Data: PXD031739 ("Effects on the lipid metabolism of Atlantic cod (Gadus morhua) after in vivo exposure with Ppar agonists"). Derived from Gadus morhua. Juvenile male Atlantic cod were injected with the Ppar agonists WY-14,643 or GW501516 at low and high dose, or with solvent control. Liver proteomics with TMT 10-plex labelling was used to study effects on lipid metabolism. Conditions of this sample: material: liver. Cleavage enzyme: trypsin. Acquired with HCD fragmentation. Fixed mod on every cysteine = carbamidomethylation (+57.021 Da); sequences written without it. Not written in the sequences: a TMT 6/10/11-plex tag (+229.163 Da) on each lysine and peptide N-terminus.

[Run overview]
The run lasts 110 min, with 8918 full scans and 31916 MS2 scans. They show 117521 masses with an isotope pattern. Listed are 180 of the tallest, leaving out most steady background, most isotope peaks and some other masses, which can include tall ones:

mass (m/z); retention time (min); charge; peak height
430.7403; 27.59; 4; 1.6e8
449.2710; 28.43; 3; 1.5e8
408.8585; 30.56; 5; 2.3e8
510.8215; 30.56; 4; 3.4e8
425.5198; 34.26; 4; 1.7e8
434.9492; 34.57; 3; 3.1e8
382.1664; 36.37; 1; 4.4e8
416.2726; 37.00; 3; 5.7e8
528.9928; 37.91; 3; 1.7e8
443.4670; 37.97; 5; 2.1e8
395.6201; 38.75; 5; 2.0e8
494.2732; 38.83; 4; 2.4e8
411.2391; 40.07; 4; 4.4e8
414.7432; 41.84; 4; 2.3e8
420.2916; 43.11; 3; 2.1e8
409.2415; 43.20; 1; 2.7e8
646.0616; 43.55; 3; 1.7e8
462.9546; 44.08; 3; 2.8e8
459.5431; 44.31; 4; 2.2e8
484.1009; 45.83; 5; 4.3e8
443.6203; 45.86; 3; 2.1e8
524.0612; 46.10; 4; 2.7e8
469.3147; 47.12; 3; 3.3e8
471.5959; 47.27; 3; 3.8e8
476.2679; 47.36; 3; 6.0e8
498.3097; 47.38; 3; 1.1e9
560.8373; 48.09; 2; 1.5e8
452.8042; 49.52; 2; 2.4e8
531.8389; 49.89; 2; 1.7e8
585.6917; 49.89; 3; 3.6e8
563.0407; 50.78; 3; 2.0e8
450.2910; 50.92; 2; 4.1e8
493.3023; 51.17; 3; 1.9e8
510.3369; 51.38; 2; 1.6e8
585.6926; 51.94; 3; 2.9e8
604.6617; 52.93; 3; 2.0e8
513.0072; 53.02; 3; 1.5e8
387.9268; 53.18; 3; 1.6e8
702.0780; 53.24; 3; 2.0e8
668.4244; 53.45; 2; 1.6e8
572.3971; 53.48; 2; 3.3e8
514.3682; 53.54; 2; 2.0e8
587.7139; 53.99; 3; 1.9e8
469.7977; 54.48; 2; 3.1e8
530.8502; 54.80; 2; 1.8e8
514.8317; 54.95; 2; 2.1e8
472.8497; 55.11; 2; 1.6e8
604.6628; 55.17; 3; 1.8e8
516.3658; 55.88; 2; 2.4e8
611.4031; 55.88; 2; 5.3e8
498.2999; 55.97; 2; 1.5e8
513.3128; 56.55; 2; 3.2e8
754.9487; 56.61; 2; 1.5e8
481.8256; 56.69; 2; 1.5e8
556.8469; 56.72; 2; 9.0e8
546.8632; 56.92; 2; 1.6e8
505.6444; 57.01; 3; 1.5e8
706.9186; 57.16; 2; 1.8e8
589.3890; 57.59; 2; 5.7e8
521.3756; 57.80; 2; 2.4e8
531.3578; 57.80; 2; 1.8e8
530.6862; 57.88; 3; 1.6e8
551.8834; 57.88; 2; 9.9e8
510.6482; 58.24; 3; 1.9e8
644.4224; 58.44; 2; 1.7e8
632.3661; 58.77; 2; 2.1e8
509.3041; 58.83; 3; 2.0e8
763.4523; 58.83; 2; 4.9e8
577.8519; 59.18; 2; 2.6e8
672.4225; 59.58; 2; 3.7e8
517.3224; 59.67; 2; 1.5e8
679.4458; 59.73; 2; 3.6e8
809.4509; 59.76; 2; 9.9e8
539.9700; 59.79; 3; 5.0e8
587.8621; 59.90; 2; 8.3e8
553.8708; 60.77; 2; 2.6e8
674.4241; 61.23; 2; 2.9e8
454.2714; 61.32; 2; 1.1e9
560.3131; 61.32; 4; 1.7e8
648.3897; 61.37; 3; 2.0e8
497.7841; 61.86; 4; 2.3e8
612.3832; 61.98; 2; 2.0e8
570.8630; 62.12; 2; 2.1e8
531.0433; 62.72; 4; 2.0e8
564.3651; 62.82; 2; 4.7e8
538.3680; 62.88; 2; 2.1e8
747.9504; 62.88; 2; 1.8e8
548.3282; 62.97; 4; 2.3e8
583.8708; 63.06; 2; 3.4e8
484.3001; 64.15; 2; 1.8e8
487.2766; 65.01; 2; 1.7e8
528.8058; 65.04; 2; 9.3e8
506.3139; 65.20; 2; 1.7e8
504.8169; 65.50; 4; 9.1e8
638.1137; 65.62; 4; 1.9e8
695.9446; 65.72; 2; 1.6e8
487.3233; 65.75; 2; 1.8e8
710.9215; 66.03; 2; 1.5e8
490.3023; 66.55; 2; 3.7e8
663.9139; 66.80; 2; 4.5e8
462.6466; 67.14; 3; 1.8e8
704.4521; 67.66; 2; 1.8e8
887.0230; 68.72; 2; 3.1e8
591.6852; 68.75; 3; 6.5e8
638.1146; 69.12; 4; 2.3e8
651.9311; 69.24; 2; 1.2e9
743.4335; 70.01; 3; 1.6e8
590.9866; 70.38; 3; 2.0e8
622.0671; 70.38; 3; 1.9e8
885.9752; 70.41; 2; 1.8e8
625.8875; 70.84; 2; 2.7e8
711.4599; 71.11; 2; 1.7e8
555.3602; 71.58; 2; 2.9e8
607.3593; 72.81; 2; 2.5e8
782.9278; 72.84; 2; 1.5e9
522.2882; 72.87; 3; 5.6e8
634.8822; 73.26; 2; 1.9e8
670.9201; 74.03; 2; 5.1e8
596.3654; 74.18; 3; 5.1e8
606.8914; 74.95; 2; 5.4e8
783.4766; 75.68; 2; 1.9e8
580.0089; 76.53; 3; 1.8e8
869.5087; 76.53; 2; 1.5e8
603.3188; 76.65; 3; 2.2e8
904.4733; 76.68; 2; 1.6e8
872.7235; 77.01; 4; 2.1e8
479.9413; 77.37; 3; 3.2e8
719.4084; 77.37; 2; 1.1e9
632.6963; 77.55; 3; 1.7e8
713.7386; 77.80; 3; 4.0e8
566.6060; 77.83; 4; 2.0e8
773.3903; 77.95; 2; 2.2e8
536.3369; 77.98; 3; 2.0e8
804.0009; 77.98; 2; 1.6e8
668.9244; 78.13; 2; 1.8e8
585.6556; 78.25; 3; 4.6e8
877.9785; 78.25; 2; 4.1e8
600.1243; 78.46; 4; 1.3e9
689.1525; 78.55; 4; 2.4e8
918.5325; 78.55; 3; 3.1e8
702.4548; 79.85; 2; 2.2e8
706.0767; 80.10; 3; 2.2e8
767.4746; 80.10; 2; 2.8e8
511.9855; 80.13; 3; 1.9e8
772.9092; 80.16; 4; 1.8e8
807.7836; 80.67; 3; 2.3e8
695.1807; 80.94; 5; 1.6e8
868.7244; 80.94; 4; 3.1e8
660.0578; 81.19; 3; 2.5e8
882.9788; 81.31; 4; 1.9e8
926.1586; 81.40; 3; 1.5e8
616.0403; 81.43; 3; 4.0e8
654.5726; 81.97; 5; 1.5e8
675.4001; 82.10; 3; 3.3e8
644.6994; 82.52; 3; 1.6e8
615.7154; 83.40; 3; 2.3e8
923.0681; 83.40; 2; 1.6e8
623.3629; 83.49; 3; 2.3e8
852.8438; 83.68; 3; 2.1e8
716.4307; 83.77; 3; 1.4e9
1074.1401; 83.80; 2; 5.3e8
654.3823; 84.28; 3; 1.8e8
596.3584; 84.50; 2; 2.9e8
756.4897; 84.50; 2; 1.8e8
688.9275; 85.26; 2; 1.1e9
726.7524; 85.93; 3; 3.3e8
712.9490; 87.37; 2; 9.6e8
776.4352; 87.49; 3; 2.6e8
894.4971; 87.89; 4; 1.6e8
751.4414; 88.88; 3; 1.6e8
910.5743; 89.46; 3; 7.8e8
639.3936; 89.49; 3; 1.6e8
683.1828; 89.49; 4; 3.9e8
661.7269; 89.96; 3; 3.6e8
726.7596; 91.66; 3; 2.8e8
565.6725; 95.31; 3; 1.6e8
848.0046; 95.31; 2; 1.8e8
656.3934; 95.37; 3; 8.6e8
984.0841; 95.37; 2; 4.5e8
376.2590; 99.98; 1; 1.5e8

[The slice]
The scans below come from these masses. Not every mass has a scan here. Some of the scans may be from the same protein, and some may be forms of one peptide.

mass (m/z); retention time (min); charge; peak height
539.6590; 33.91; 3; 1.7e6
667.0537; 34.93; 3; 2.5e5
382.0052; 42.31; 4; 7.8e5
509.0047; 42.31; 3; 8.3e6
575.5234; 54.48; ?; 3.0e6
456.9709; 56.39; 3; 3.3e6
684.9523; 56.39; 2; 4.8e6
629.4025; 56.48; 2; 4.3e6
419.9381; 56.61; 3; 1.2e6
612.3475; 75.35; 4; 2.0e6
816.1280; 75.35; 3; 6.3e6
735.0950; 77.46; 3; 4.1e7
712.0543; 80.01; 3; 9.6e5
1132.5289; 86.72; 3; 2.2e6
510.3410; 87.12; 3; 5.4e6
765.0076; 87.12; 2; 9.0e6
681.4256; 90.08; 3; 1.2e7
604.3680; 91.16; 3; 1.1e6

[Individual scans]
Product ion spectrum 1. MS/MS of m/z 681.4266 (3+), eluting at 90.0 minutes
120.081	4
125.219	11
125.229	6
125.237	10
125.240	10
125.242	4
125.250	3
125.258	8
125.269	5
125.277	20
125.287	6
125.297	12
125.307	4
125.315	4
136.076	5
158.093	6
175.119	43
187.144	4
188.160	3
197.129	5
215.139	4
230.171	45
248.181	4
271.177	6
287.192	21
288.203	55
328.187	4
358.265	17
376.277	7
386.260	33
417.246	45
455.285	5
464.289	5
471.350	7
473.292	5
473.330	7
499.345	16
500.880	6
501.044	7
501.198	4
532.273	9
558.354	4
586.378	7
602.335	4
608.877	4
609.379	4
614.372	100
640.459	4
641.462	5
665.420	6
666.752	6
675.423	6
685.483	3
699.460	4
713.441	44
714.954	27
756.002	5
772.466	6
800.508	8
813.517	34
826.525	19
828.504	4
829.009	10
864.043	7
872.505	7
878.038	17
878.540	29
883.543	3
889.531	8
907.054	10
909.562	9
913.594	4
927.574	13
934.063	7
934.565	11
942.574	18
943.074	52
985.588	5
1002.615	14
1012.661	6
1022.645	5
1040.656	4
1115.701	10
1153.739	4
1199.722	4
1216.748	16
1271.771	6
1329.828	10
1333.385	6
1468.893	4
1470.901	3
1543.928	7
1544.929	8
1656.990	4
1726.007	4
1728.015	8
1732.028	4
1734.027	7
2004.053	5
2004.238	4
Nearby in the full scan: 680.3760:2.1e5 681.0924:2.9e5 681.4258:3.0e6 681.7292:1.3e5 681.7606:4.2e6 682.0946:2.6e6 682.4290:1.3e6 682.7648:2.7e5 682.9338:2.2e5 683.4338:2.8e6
What each peak is:
mz,ion
158.093,y1-NH3
175.119,y1
187.144,internal LT-CO
197.129,internal LT-H2O
215.139,internal LT
230.171,tag ion
271.177,y2-NH3
287.192,b1
288.203,y2
328.187,internal VID
358.265,a2
386.260,b2
417.246,y3
471.350,a3
473.292,internal KD
499.345,b3
532.273,y4
558.354,y7²⁺
586.378,a4
602.335,internal KDE
608.877,y8²⁺
609.379,y8²⁺ 13C
614.372,b4
665.420,y9²⁺
675.423,p-H2O³⁺
685.483,internal TLLK
699.460,internal LLKD
713.441,b5
714.954,y10²⁺
756.002,b10²⁺
772.466,y11²⁺
813.517,b11²⁺
826.525,b6
829.009,y12²⁺
872.505,y5-NH3
878.038,b12²⁺
878.540,y13²⁺
889.531,y5
909.562,b7-H2O
927.574,b7
985.588,y6-NH3
1002.615,y6
1012.661,a8
1022.645,b8-H2O
1040.656,b8
1115.701,y7
1153.739,b9
1199.722,y8-NH3
1216.748,y8
1329.828,y9
1543.928,y11
1544.929,y11 13C
Leading candidate: GVIDVLTLLKDELR (secure, 99%)

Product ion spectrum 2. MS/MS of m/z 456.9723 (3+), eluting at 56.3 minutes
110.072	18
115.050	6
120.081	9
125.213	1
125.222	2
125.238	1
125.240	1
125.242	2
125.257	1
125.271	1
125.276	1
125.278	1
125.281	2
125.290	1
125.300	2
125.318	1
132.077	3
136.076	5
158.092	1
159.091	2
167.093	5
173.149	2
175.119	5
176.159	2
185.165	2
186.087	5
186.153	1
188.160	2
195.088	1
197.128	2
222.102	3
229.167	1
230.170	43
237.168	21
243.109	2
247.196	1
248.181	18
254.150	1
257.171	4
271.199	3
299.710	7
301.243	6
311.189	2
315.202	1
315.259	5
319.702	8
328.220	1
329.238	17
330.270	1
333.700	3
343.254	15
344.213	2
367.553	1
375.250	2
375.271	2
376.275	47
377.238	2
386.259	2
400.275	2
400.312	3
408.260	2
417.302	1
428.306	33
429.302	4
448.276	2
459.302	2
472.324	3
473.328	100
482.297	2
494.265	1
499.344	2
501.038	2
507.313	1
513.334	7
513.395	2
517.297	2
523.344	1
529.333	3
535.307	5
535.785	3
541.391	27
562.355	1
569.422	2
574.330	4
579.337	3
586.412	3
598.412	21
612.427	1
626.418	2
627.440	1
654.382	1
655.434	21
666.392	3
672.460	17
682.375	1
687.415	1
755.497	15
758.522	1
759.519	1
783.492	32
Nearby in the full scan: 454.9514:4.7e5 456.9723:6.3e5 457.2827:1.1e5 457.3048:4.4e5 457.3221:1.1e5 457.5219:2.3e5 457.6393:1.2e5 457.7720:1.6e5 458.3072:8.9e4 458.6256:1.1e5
What each peak is:
mz,ion
115.050,internal GG
158.092,internal GQ-CO
186.087,internal GQ
230.170,tag ion
237.168,y2²⁺
243.109,internal GGQ
301.243,a1
329.238,b1
376.275,y1
400.312,a2
428.306,b2
473.328,y2
513.395,a3
541.391,b3
586.412,y3
598.412,b4
627.440,a5
655.434,b5
755.497,a6
783.492,b6
Leading candidate: VVLGGQLPK (secure, 99%)

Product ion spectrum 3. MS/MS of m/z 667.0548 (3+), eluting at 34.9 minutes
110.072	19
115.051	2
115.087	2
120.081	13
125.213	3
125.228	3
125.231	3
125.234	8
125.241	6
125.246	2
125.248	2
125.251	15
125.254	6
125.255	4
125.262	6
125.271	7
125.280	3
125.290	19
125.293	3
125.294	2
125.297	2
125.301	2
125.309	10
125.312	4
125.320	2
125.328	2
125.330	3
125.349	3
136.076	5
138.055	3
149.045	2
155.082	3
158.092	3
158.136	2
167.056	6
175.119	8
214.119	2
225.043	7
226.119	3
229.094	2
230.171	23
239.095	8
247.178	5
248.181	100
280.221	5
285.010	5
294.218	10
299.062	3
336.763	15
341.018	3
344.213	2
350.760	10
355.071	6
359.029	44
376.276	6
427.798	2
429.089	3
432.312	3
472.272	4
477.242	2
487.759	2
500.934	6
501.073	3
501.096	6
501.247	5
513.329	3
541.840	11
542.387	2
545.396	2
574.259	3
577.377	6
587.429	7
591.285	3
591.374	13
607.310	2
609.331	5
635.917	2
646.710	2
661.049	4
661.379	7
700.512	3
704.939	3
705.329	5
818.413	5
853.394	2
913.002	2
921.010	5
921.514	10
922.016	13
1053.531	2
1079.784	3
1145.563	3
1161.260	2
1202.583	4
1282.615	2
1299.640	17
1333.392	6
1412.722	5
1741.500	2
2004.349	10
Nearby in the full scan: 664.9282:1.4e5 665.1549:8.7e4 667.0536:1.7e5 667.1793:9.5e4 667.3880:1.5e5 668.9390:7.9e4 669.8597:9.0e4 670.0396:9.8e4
What each peak is:
mz,ion
158.092,y1-NH3
175.119,y1
214.119,internal GGV
229.094,internal GGGG
230.171,tag ion
294.218,b1²⁺
350.760,b2²⁺
427.798,b4²⁺
477.242,y5
487.759,y10²⁺
513.329,b7²⁺
541.840,b8²⁺
574.259,y6-NH3
587.429,b1
591.285,y6
591.374,b9²⁺
661.049,p-H2O³⁺
661.379,p-NH3³⁺
700.512,b2
704.939,b11²⁺
705.329,y7
818.413,y8
1145.563,y13
1202.583,y14
1282.615,y15-NH3
1299.640,y15
1412.722,y16
Leading candidate: KLPGGGGGVLNNGSGTR (secure, 99%)

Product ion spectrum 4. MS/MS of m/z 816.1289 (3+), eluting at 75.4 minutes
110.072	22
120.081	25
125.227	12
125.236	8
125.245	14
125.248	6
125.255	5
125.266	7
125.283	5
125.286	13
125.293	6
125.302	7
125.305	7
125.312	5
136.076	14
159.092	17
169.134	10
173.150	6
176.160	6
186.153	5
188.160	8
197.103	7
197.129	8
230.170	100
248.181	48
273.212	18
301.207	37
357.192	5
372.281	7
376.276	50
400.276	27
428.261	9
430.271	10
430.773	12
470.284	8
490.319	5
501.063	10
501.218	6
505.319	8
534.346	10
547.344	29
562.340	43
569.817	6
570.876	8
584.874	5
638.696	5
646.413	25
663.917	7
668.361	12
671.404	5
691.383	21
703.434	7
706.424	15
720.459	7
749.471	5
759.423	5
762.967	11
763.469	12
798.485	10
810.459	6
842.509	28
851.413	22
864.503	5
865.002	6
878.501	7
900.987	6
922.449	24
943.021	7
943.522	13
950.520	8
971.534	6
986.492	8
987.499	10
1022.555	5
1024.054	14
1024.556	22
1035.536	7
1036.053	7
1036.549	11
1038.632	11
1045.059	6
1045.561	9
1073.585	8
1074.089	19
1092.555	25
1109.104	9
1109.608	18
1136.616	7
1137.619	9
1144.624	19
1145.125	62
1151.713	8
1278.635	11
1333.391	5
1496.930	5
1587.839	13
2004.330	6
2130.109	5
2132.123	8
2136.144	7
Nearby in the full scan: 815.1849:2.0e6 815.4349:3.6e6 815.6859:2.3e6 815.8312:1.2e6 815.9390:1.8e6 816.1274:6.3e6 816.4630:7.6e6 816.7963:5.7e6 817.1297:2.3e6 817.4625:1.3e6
What each peak is:
mz,ion
120.081,imm F
159.092,imm W
169.134,internal PV-CO
197.129,internal PV
230.170,tag ion
273.212,a1
301.207,b1
357.192,internal LWG
372.281,a2
376.276,y1
400.276,b2
430.271,b6²⁺
470.284,b7-NH3²⁺
505.319,y2
547.344,b3
562.340,y3
584.874,b9²⁺
646.413,b4
691.383,y4
703.434,b5
706.424,b11²⁺
762.967,b12²⁺
763.469,b12²⁺ 13C
798.485,b13²⁺
810.459,p-NH3³⁺
842.509,b6-NH3
851.413,y5
878.501,b14²⁺
900.987,y14²⁺
922.449,y6
943.021,b15²⁺
943.522,b15²⁺ 13C
950.520,y15²⁺
971.534,b16²⁺
1024.054,y16²⁺
1024.556,y16²⁺ 13C
1035.536,y7
1036.053,b17²⁺
1036.549,b17²⁺ 13C
1038.632,b8-NH3
1073.585,y17²⁺
1074.089,y17²⁺ 13C
1092.555,y8
1151.713,b9-NH3
1278.635,y9
1587.839,y12
Leading candidate: AVFVGRPVLWGLACEGEK (secure, 99%)

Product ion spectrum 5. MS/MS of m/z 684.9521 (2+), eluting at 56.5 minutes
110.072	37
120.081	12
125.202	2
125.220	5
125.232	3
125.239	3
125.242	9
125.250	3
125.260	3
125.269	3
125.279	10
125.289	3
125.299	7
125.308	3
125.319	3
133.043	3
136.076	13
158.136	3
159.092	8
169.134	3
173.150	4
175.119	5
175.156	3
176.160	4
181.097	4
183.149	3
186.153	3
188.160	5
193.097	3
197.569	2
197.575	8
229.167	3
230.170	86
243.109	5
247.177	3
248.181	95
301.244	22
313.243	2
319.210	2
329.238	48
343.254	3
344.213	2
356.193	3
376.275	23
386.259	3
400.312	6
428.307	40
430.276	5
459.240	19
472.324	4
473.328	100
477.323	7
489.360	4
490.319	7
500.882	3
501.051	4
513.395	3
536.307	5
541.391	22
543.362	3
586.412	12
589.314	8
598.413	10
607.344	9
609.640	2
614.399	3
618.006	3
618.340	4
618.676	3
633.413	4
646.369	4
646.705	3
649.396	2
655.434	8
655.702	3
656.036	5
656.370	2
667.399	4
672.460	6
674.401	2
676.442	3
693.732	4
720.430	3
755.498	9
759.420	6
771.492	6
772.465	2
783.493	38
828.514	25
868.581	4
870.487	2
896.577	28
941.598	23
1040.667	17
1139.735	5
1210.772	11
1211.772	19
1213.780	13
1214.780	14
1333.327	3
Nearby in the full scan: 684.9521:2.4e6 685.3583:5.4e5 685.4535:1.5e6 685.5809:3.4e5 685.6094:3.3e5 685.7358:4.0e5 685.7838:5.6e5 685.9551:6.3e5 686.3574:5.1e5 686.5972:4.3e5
The same neutral mass as scan 2, at another charge and at about the same time. Recurring here: that scan's b2, b3, b4, b5, b6, y1, y2 and y3.
What each peak is:
mz,ion
230.170,tag ion
243.109,internal GGQ
301.244,a1
329.238,b1
356.193,internal LGGQ
376.275,y1
400.312,a2
428.307,b2
473.328,y2
513.395,a3
541.391,b3
586.412,y3
598.413,b4
655.434,b5
676.442,p-NH3²⁺
755.498,a6
771.492,y5
783.493,b6
828.514,y6
868.581,a7
896.577,b7
941.598,y7
1040.667,y8
Leading candidate: VVLGGQLPK (secure, 99%)

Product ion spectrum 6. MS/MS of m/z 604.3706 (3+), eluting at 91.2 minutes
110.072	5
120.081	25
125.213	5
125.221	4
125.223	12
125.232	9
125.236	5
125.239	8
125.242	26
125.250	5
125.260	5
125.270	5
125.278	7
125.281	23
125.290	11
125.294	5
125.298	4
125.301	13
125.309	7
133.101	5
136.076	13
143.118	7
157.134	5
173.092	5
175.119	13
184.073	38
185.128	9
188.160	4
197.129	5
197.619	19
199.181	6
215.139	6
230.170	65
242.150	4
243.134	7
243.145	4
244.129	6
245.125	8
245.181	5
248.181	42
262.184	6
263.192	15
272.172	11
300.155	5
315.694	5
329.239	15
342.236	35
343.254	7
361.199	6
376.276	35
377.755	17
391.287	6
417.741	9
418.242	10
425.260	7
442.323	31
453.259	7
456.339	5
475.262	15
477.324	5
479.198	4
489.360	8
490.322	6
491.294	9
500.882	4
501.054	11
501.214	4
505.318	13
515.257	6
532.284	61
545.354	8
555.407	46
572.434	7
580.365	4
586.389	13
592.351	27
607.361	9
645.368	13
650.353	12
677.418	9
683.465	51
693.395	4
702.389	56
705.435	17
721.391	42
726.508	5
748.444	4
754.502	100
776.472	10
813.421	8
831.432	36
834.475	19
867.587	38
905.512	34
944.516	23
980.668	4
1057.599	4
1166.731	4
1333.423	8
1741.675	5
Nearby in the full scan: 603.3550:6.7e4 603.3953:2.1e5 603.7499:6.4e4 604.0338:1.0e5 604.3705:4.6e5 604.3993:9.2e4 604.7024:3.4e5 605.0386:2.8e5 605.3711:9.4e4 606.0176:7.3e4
What each peak is:
mz,ion
175.119,y1
230.170,tag ion
244.129,internal GVS
245.125,y2-NH3
300.155,internal LEG
329.239,b1
418.242,y4
442.323,b2
475.262,y5
515.257,y6-NH3
532.284,y6
555.407,b3
645.368,y7
683.465,b4
702.389,y8
726.508,a5
754.502,b5
813.421,y9-H2O
831.432,y9
867.587,b6
944.516,y10
980.668,b7
1057.599,y11
1166.731,b9
Leading candidate: VLIQALLEGIGGGVSR (secure, 99%)

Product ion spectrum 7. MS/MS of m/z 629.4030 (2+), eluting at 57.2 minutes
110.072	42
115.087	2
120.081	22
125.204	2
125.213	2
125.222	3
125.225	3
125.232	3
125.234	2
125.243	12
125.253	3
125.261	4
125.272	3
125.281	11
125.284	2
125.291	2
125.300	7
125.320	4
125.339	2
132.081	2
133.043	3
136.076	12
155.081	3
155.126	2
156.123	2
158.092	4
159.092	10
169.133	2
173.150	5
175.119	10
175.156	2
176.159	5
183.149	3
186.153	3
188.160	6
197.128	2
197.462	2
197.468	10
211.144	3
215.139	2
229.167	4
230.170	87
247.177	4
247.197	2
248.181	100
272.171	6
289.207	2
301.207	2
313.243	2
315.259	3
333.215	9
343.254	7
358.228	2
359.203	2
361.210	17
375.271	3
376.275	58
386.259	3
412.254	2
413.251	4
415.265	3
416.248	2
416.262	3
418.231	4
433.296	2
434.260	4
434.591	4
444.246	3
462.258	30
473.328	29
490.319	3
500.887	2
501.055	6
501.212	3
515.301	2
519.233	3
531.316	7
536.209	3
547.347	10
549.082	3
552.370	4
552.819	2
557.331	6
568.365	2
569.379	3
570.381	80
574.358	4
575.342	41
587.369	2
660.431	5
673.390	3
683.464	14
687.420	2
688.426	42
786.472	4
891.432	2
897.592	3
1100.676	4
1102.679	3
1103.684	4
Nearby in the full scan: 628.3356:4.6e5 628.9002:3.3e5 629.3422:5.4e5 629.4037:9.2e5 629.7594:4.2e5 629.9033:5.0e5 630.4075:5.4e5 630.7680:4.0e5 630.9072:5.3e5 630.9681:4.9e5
What each peak is:
mz,ion
230.170,tag ion
333.215,a1
361.210,b1
376.275,y1
434.260,a2
444.246,b2-H2O
462.258,b2
473.328,y2
547.347,a3
552.370,y3-H2O
557.331,b3-H2O
570.381,y3
575.342,b3
660.431,a4
683.464,y4
688.426,b4
897.592,y6
Leading candidate: MTILPPK (secure, 99%)

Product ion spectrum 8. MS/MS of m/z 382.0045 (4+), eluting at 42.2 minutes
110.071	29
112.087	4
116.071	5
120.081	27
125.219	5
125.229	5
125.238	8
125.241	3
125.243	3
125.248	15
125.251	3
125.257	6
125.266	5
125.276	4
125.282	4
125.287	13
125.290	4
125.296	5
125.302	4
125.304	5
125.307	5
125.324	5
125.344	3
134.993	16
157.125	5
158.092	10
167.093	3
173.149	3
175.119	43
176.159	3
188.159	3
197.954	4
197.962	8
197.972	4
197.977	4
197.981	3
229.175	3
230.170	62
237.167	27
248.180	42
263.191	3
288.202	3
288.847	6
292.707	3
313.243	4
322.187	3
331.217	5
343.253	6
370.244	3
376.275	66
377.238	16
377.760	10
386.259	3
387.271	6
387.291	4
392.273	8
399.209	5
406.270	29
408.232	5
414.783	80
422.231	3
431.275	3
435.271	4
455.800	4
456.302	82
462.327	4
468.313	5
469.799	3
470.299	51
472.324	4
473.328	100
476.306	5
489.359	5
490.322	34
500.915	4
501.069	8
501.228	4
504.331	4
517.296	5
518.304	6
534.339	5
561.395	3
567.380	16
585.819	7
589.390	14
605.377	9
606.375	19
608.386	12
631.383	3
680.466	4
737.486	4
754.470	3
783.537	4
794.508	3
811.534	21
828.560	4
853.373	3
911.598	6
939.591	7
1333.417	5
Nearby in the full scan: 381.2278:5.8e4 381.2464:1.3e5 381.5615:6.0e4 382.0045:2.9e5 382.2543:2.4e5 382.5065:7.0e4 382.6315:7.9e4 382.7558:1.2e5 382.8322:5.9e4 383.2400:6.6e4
Relative to scan 2, this peptide measures about 156.09 Da heavier. Shared peaks include that scan's y1, y2 and y2²⁺. Shifted by that mass: that scan's b5 to 811.534 (b6 here), b6 to 939.591 (b7 here).
What each peak is:
mz,ion
112.087,imm R-NH3
230.170,tag ion
237.167,y2²⁺
292.707,b3²⁺
376.275,y1
377.760,b5²⁺
406.270,b6²⁺
456.302,y2-NH3
468.313,b2-NH3
470.299,b7²⁺
473.328,y2
567.380,b3-NH3
680.466,b4-NH3
737.486,b5-NH3
754.470,y5-NH3
783.537,a6
794.508,b6-NH3
811.534,b6
911.598,a7
939.591,b7
Leading candidate: RVVLGGQLPK (secure, 99%)

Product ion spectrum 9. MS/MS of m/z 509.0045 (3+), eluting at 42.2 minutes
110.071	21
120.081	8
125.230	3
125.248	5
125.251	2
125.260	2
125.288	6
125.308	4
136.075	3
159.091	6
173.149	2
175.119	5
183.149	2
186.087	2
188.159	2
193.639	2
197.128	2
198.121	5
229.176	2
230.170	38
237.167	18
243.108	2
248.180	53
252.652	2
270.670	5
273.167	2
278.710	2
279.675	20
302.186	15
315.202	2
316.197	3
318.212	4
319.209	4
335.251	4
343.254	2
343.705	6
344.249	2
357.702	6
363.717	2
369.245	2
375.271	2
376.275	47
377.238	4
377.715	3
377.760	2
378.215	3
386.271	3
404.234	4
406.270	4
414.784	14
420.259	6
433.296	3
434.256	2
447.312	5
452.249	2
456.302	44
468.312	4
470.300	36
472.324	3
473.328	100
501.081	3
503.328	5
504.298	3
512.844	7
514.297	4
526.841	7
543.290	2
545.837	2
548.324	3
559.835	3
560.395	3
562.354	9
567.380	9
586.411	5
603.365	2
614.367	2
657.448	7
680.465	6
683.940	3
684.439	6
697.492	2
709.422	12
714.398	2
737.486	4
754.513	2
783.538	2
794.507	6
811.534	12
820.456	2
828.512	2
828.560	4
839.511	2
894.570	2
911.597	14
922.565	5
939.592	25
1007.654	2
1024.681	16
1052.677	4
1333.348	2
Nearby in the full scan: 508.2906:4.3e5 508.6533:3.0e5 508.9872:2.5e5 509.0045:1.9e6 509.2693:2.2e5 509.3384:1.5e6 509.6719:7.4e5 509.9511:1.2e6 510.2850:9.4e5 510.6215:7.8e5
The same neutral mass as scan 8, in a different charge state and at about the same time. Shared peaks include scan 8's b5²⁺, b6, b6²⁺, b7, b7²⁺, y1, y2 and y2²⁺.
What each peak is:
mz,ion
186.087,internal GQ
193.639,b1²⁺
230.170,tag ion
237.167,y2²⁺
243.108,internal GGQ
369.245,b5-NH3²⁺
376.275,y1
377.760,b5²⁺
386.271,b1
406.270,b6²⁺
456.302,y2-NH3
468.312,b2-NH3
470.300,b7²⁺
473.328,y2
503.328,p-NH3³⁺
526.841,b8²⁺
567.380,b3-NH3
586.411,y3
680.465,b4-NH3
697.492,b4
737.486,b5-NH3
754.513,b5
783.538,a6
794.507,b6-NH3
811.534,b6
828.512,y6
911.597,a7
922.565,b7-NH3
939.592,b7
1024.681,a8
1052.677,b8
Leading candidate: RVVLGGQLPK (secure, 99%)

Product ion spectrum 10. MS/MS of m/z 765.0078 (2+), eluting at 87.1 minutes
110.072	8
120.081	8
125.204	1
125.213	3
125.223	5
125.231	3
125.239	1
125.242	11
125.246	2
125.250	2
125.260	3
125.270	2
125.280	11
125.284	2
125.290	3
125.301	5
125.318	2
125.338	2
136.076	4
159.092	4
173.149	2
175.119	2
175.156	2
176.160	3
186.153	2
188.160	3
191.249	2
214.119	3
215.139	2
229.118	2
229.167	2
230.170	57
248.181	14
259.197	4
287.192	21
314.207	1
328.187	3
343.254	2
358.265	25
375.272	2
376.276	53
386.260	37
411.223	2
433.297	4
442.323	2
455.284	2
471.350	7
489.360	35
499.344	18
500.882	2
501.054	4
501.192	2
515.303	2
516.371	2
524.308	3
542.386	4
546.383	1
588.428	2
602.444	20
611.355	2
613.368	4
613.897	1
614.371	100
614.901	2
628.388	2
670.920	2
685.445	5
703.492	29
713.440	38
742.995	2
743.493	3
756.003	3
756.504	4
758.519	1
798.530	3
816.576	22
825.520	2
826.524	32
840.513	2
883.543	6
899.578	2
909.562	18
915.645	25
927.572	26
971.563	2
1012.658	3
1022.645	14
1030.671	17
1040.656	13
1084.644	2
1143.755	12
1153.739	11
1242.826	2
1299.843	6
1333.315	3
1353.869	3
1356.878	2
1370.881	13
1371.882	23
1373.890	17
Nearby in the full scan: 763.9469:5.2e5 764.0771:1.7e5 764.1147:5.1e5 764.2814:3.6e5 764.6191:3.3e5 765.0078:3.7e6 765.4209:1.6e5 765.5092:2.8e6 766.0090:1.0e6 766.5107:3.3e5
Against scan 1, the neutral mass is about 513.26 Da lighter. The peaks in common include that scan's b2, b3, b4, b5, b6, b7, b8 and b9. Shifted by that mass: that scan's y5 to 376.276 (y1 here), y6 to 489.360 (y2 here), y7 to 602.444 (y3 here), y8 to 703.492 (y4 here), y9 to 816.576 (y5 here).
What each peak is:
mz,ion
215.139,internal LT
229.118,internal ID
230.170,tag ion
259.197,a1
287.192,b1
314.207,internal VLT
328.187,internal VID
358.265,a2
376.276,y1
386.260,b2
471.350,a3
489.360,y2
499.344,b3
602.444,y3
614.371,b4
685.445,a5
703.492,y4
713.440,b5
756.003,p-H2O²⁺
756.504,p-H2O²⁺ 13C
798.530,a6
816.576,y5
826.524,b6
899.578,a7
909.562,b7-H2O
915.645,y6
927.572,b7
1012.658,y7-H2O
1022.645,b8-H2O
1030.671,y7
1040.656,b8
1143.755,y8
1153.739,b9
1242.826,y9
Leading candidate: GVIDVLTLLK (secure, 99%)

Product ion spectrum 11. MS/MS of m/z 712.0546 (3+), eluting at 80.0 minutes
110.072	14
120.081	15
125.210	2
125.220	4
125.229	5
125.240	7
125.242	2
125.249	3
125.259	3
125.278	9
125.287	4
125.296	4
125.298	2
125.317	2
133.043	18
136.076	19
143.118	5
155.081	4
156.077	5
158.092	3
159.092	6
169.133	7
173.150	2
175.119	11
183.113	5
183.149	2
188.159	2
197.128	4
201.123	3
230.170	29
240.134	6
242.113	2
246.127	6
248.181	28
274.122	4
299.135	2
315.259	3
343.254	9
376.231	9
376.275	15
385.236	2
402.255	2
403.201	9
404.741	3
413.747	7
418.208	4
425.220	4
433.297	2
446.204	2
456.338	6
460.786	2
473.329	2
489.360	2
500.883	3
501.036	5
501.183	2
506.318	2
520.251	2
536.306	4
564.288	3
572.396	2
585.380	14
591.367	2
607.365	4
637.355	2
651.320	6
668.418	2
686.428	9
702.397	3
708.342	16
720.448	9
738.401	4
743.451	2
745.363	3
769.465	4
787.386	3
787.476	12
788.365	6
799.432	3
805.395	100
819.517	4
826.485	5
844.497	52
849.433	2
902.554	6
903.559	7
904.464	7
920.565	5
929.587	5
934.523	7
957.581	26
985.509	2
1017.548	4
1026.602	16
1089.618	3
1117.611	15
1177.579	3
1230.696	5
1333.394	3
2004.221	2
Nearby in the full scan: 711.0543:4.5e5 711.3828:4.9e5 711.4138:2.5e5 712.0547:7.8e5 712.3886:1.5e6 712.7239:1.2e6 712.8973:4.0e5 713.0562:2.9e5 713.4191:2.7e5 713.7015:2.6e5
What each peak is:
mz,ion
120.081,imm F
133.043,imm C(cam)
155.081,internal PG
158.092,y1-NH3
169.133,internal VP-CO
175.119,y1
197.128,internal VP
230.170,tag ion
242.113,internal PGS
246.127,internal IC-CO
274.122,internal IC
299.135,internal PGSG
315.259,a1
343.254,b1
403.201,y8²⁺
446.204,internal PGSGF
456.338,b2
564.288,y5
585.380,b3
651.320,y6
668.418,b4-H2O
686.428,b4
708.342,y7
769.465,b5-H2O
787.386,y8-H2O
787.476,b5
788.365,y8-NH3
805.395,y8
826.485,b6-H2O
844.497,b6
904.464,y9
929.587,a7
957.581,b7
1017.548,y10
1089.618,a8
1117.611,b8
1177.579,y11
1230.696,b9
Leading candidate: LLETTGICLVPGSGFGQR (secure, 99%)

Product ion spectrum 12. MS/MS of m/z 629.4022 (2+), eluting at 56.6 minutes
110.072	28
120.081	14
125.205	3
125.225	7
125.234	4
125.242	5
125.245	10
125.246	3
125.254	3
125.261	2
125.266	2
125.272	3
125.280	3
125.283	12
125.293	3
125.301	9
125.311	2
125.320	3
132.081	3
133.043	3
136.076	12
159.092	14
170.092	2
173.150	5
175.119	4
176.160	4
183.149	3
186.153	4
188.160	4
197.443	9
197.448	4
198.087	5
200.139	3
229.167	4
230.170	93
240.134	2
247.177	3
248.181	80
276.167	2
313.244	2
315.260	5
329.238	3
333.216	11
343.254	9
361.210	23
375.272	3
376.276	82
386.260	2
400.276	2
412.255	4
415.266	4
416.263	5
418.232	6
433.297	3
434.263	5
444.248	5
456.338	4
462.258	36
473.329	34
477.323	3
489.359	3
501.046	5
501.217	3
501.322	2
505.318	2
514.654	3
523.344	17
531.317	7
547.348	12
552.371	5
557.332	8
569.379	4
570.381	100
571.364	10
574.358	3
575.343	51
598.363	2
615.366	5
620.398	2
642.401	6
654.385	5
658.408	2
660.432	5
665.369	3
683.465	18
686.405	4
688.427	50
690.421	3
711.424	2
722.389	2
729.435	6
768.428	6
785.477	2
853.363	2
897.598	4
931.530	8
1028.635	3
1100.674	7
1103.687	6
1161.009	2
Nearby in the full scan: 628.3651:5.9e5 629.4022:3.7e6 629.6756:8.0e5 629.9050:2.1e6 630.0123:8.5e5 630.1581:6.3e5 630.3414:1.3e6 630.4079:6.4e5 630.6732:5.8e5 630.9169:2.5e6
Same precursor as scan 7. Shared peaks include that scan's b2, b3, b4, y1, y2, y3, y4 and y6.
What each peak is:
mz,ion
230.170,tag ion
333.216,a1
361.210,b1
376.276,y1
434.263,a2
444.248,b2-H2O
462.258,b2
473.329,y2
547.348,a3
552.371,y3-H2O
557.332,b3-H2O
570.381,y3
575.343,b3
620.398,p-H2O²⁺
660.432,a4
683.465,y4
688.427,b4
785.477,b5
897.598,y6
Leading candidate: MTILPPK (secure, 99%)

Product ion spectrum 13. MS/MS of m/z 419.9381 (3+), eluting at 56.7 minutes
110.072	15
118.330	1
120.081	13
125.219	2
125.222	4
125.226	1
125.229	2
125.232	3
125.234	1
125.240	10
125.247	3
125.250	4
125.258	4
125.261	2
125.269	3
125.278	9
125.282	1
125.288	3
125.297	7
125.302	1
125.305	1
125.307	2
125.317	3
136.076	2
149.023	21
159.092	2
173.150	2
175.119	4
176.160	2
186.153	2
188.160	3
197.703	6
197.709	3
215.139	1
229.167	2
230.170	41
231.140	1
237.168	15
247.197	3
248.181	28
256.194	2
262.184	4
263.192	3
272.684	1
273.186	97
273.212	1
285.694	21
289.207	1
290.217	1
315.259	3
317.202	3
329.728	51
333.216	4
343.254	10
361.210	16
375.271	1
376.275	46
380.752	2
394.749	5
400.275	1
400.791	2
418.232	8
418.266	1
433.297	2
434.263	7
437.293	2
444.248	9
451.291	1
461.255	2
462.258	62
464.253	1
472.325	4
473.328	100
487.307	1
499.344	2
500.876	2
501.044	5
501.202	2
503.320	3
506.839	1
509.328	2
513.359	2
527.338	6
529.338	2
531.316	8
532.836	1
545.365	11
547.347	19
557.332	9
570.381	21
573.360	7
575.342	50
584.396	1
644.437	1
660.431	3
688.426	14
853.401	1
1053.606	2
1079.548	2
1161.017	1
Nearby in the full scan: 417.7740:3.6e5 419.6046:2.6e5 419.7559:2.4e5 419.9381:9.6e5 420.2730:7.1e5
The same neutral mass as scan 7, in a different charge state and at about the same time. Shared peaks include that scan's b1, b2, b3, b4, y1, y2 and y3.
What each peak is:
mz,ion
215.139,internal TI
230.170,tag ion
237.168,y2²⁺
285.694,y3²⁺
333.216,a1
361.210,b1
376.275,y1
434.263,a2
444.248,b2-H2O
462.258,b2
473.328,y2
547.347,a3
557.332,b3-H2O
570.381,y3
575.342,b3
660.431,a4
688.426,b4
Leading candidate: MTILPPK (secure, 98%)

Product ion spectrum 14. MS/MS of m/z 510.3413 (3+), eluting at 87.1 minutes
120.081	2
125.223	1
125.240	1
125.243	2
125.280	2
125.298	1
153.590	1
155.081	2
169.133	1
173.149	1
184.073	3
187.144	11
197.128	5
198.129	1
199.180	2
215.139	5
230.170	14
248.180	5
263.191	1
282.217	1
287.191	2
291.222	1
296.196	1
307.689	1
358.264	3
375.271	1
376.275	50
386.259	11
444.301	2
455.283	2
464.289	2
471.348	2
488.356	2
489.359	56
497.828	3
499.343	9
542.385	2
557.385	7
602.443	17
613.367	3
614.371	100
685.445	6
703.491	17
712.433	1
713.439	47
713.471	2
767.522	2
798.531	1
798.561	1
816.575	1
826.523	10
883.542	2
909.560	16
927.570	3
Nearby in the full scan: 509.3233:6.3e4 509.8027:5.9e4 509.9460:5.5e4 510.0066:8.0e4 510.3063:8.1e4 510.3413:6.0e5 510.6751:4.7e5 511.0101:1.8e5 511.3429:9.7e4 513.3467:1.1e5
The same neutral mass as scan 10, at another charge and at about the same time. Recurring here: that scan's b5, b6, b7, y1, y2, y3, y4 and y5.
What each peak is:
mz,ion
187.144,internal LT-CO
197.128,internal LT-H2O
215.139,internal LT
230.170,tag ion
287.191,b1
358.264,a2
376.275,y1
386.259,b2
471.348,a3
489.359,y2
499.343,b3
602.443,y3
614.371,b4
685.445,a5
703.491,y4
713.439,b5
798.531,a6
798.561,y5-H2O
816.575,y5
826.523,b6
909.560,b7-H2O
927.570,b7
Leading candidate: GVIDVLTLLK (secure, 99%)

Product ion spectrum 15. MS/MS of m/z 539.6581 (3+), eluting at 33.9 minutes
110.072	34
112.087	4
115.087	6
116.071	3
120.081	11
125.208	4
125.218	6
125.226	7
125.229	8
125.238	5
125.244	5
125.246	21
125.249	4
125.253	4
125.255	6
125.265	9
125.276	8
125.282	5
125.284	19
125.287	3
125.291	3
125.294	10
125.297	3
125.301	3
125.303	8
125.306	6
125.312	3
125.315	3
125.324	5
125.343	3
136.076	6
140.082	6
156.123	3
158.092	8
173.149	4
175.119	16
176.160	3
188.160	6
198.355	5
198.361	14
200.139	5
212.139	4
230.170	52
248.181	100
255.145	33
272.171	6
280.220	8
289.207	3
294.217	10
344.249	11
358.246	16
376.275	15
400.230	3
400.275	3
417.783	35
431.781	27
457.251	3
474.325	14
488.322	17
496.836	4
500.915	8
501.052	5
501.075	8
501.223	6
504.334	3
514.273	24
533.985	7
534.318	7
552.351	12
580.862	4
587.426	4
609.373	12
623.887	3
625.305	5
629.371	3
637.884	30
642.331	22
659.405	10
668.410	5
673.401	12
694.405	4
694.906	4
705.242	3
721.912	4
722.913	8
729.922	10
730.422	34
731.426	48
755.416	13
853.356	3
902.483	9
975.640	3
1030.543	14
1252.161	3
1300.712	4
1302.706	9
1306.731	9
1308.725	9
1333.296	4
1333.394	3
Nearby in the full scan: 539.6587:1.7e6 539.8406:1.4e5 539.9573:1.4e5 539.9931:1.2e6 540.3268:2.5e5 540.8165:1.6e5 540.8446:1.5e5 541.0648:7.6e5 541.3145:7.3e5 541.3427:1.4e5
What each peak is:
mz,ion
112.087,imm R-NH3
120.081,imm F
158.092,y1-NH3
175.119,y1
230.170,tag ion
255.145,y2-NH3
272.171,y2
294.217,b1²⁺
358.246,b2²⁺
400.230,y4
431.781,b3²⁺
457.251,y5
488.322,b4²⁺
514.273,y6
533.985,p-NH3³⁺
534.318,p-NH3³⁺ 13C
552.351,b5²⁺
580.862,b6²⁺
587.426,b1
609.373,b7²⁺
625.305,y7-NH3
629.371,b8-NH3²⁺
637.884,b8²⁺
642.331,y7
673.401,b9²⁺
755.416,y8
902.483,y9
975.640,b4
1030.543,y10
Leading candidate: KQFLQGGGAPR (secure, 99%)

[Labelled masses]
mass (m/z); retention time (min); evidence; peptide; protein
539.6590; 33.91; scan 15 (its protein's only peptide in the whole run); KQFLQGGGAPR; A-kinase anchor protein 2 C-terminal domain-containing protein (A0A8C4ZB08) (rests on one peptide)
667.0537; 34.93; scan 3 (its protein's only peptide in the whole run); KLPGGGGGVLNNGSGTR; Uncharacterized protein (A0A8C5CMX4) (rests on one peptide)
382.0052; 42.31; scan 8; RVVLGGQLPK; Proteasome subunit beta (A0A8C4ZPC3)
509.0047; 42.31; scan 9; RVVLGGQLPK; Proteasome subunit beta (A0A8C4ZPC3)
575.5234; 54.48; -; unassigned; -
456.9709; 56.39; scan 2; VVLGGQLPK; Proteasome subunit beta (A0A8C4ZPC3)
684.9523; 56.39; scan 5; VVLGGQLPK; Proteasome subunit beta (A0A8C4ZPC3)
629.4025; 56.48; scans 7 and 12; MTILPPK; si:ch211-217a12.1
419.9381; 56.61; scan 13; MTILPPK; si:ch211-217a12.1
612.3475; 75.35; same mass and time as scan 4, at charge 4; AVFVGRPVLWGLACEGEK; FMN hydroxy acid dehydrogenase domain-containing protein (A0A8C4ZFA0)
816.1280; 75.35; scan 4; AVFVGRPVLWGLACEGEK; FMN hydroxy acid dehydrogenase domain-containing protein (A0A8C4ZFA0)
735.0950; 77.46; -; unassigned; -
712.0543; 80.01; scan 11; LLETTGICLVPGSGFGQR; si:ch211-217a12.1
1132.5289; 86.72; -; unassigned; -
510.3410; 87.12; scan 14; GVIDVLTLLK; FMN hydroxy acid dehydrogenase domain-containing protein (A0A8C4ZFA0)
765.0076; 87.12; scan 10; GVIDVLTLLK; FMN hydroxy acid dehydrogenase domain-containing protein (A0A8C4ZFA0)
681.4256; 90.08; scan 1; GVIDVLTLLKDELR; FMN hydroxy acid dehydrogenase domain-containing protein (A0A8C4ZFA0)
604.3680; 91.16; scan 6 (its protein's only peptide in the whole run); VLIQALLEGIGGGVSR; Importin-13 (A0A8C5FMM3) (rests on one peptide)

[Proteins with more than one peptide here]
- Scans 1, 4, 10 and 14: 3 peptides of FMN hydroxy acid dehydrogenase domain-containing protein (A0A8C4ZFA0). These scans cover residues 309-340 of its 374 residues.
- Scans 2, 5, 8 and 9: 2 peptides of Proteasome subunit beta (A0A8C4ZPC3). These scans cover residues 222-231 of its 235 residues.
- Scans 7, 11, 12 and 13: 2 peptides of alanine transaminase (si:ch211-217a12.1, A0A8C5FEY0). These scans cover residues 962-979 and 987-993 of its 1015 residues.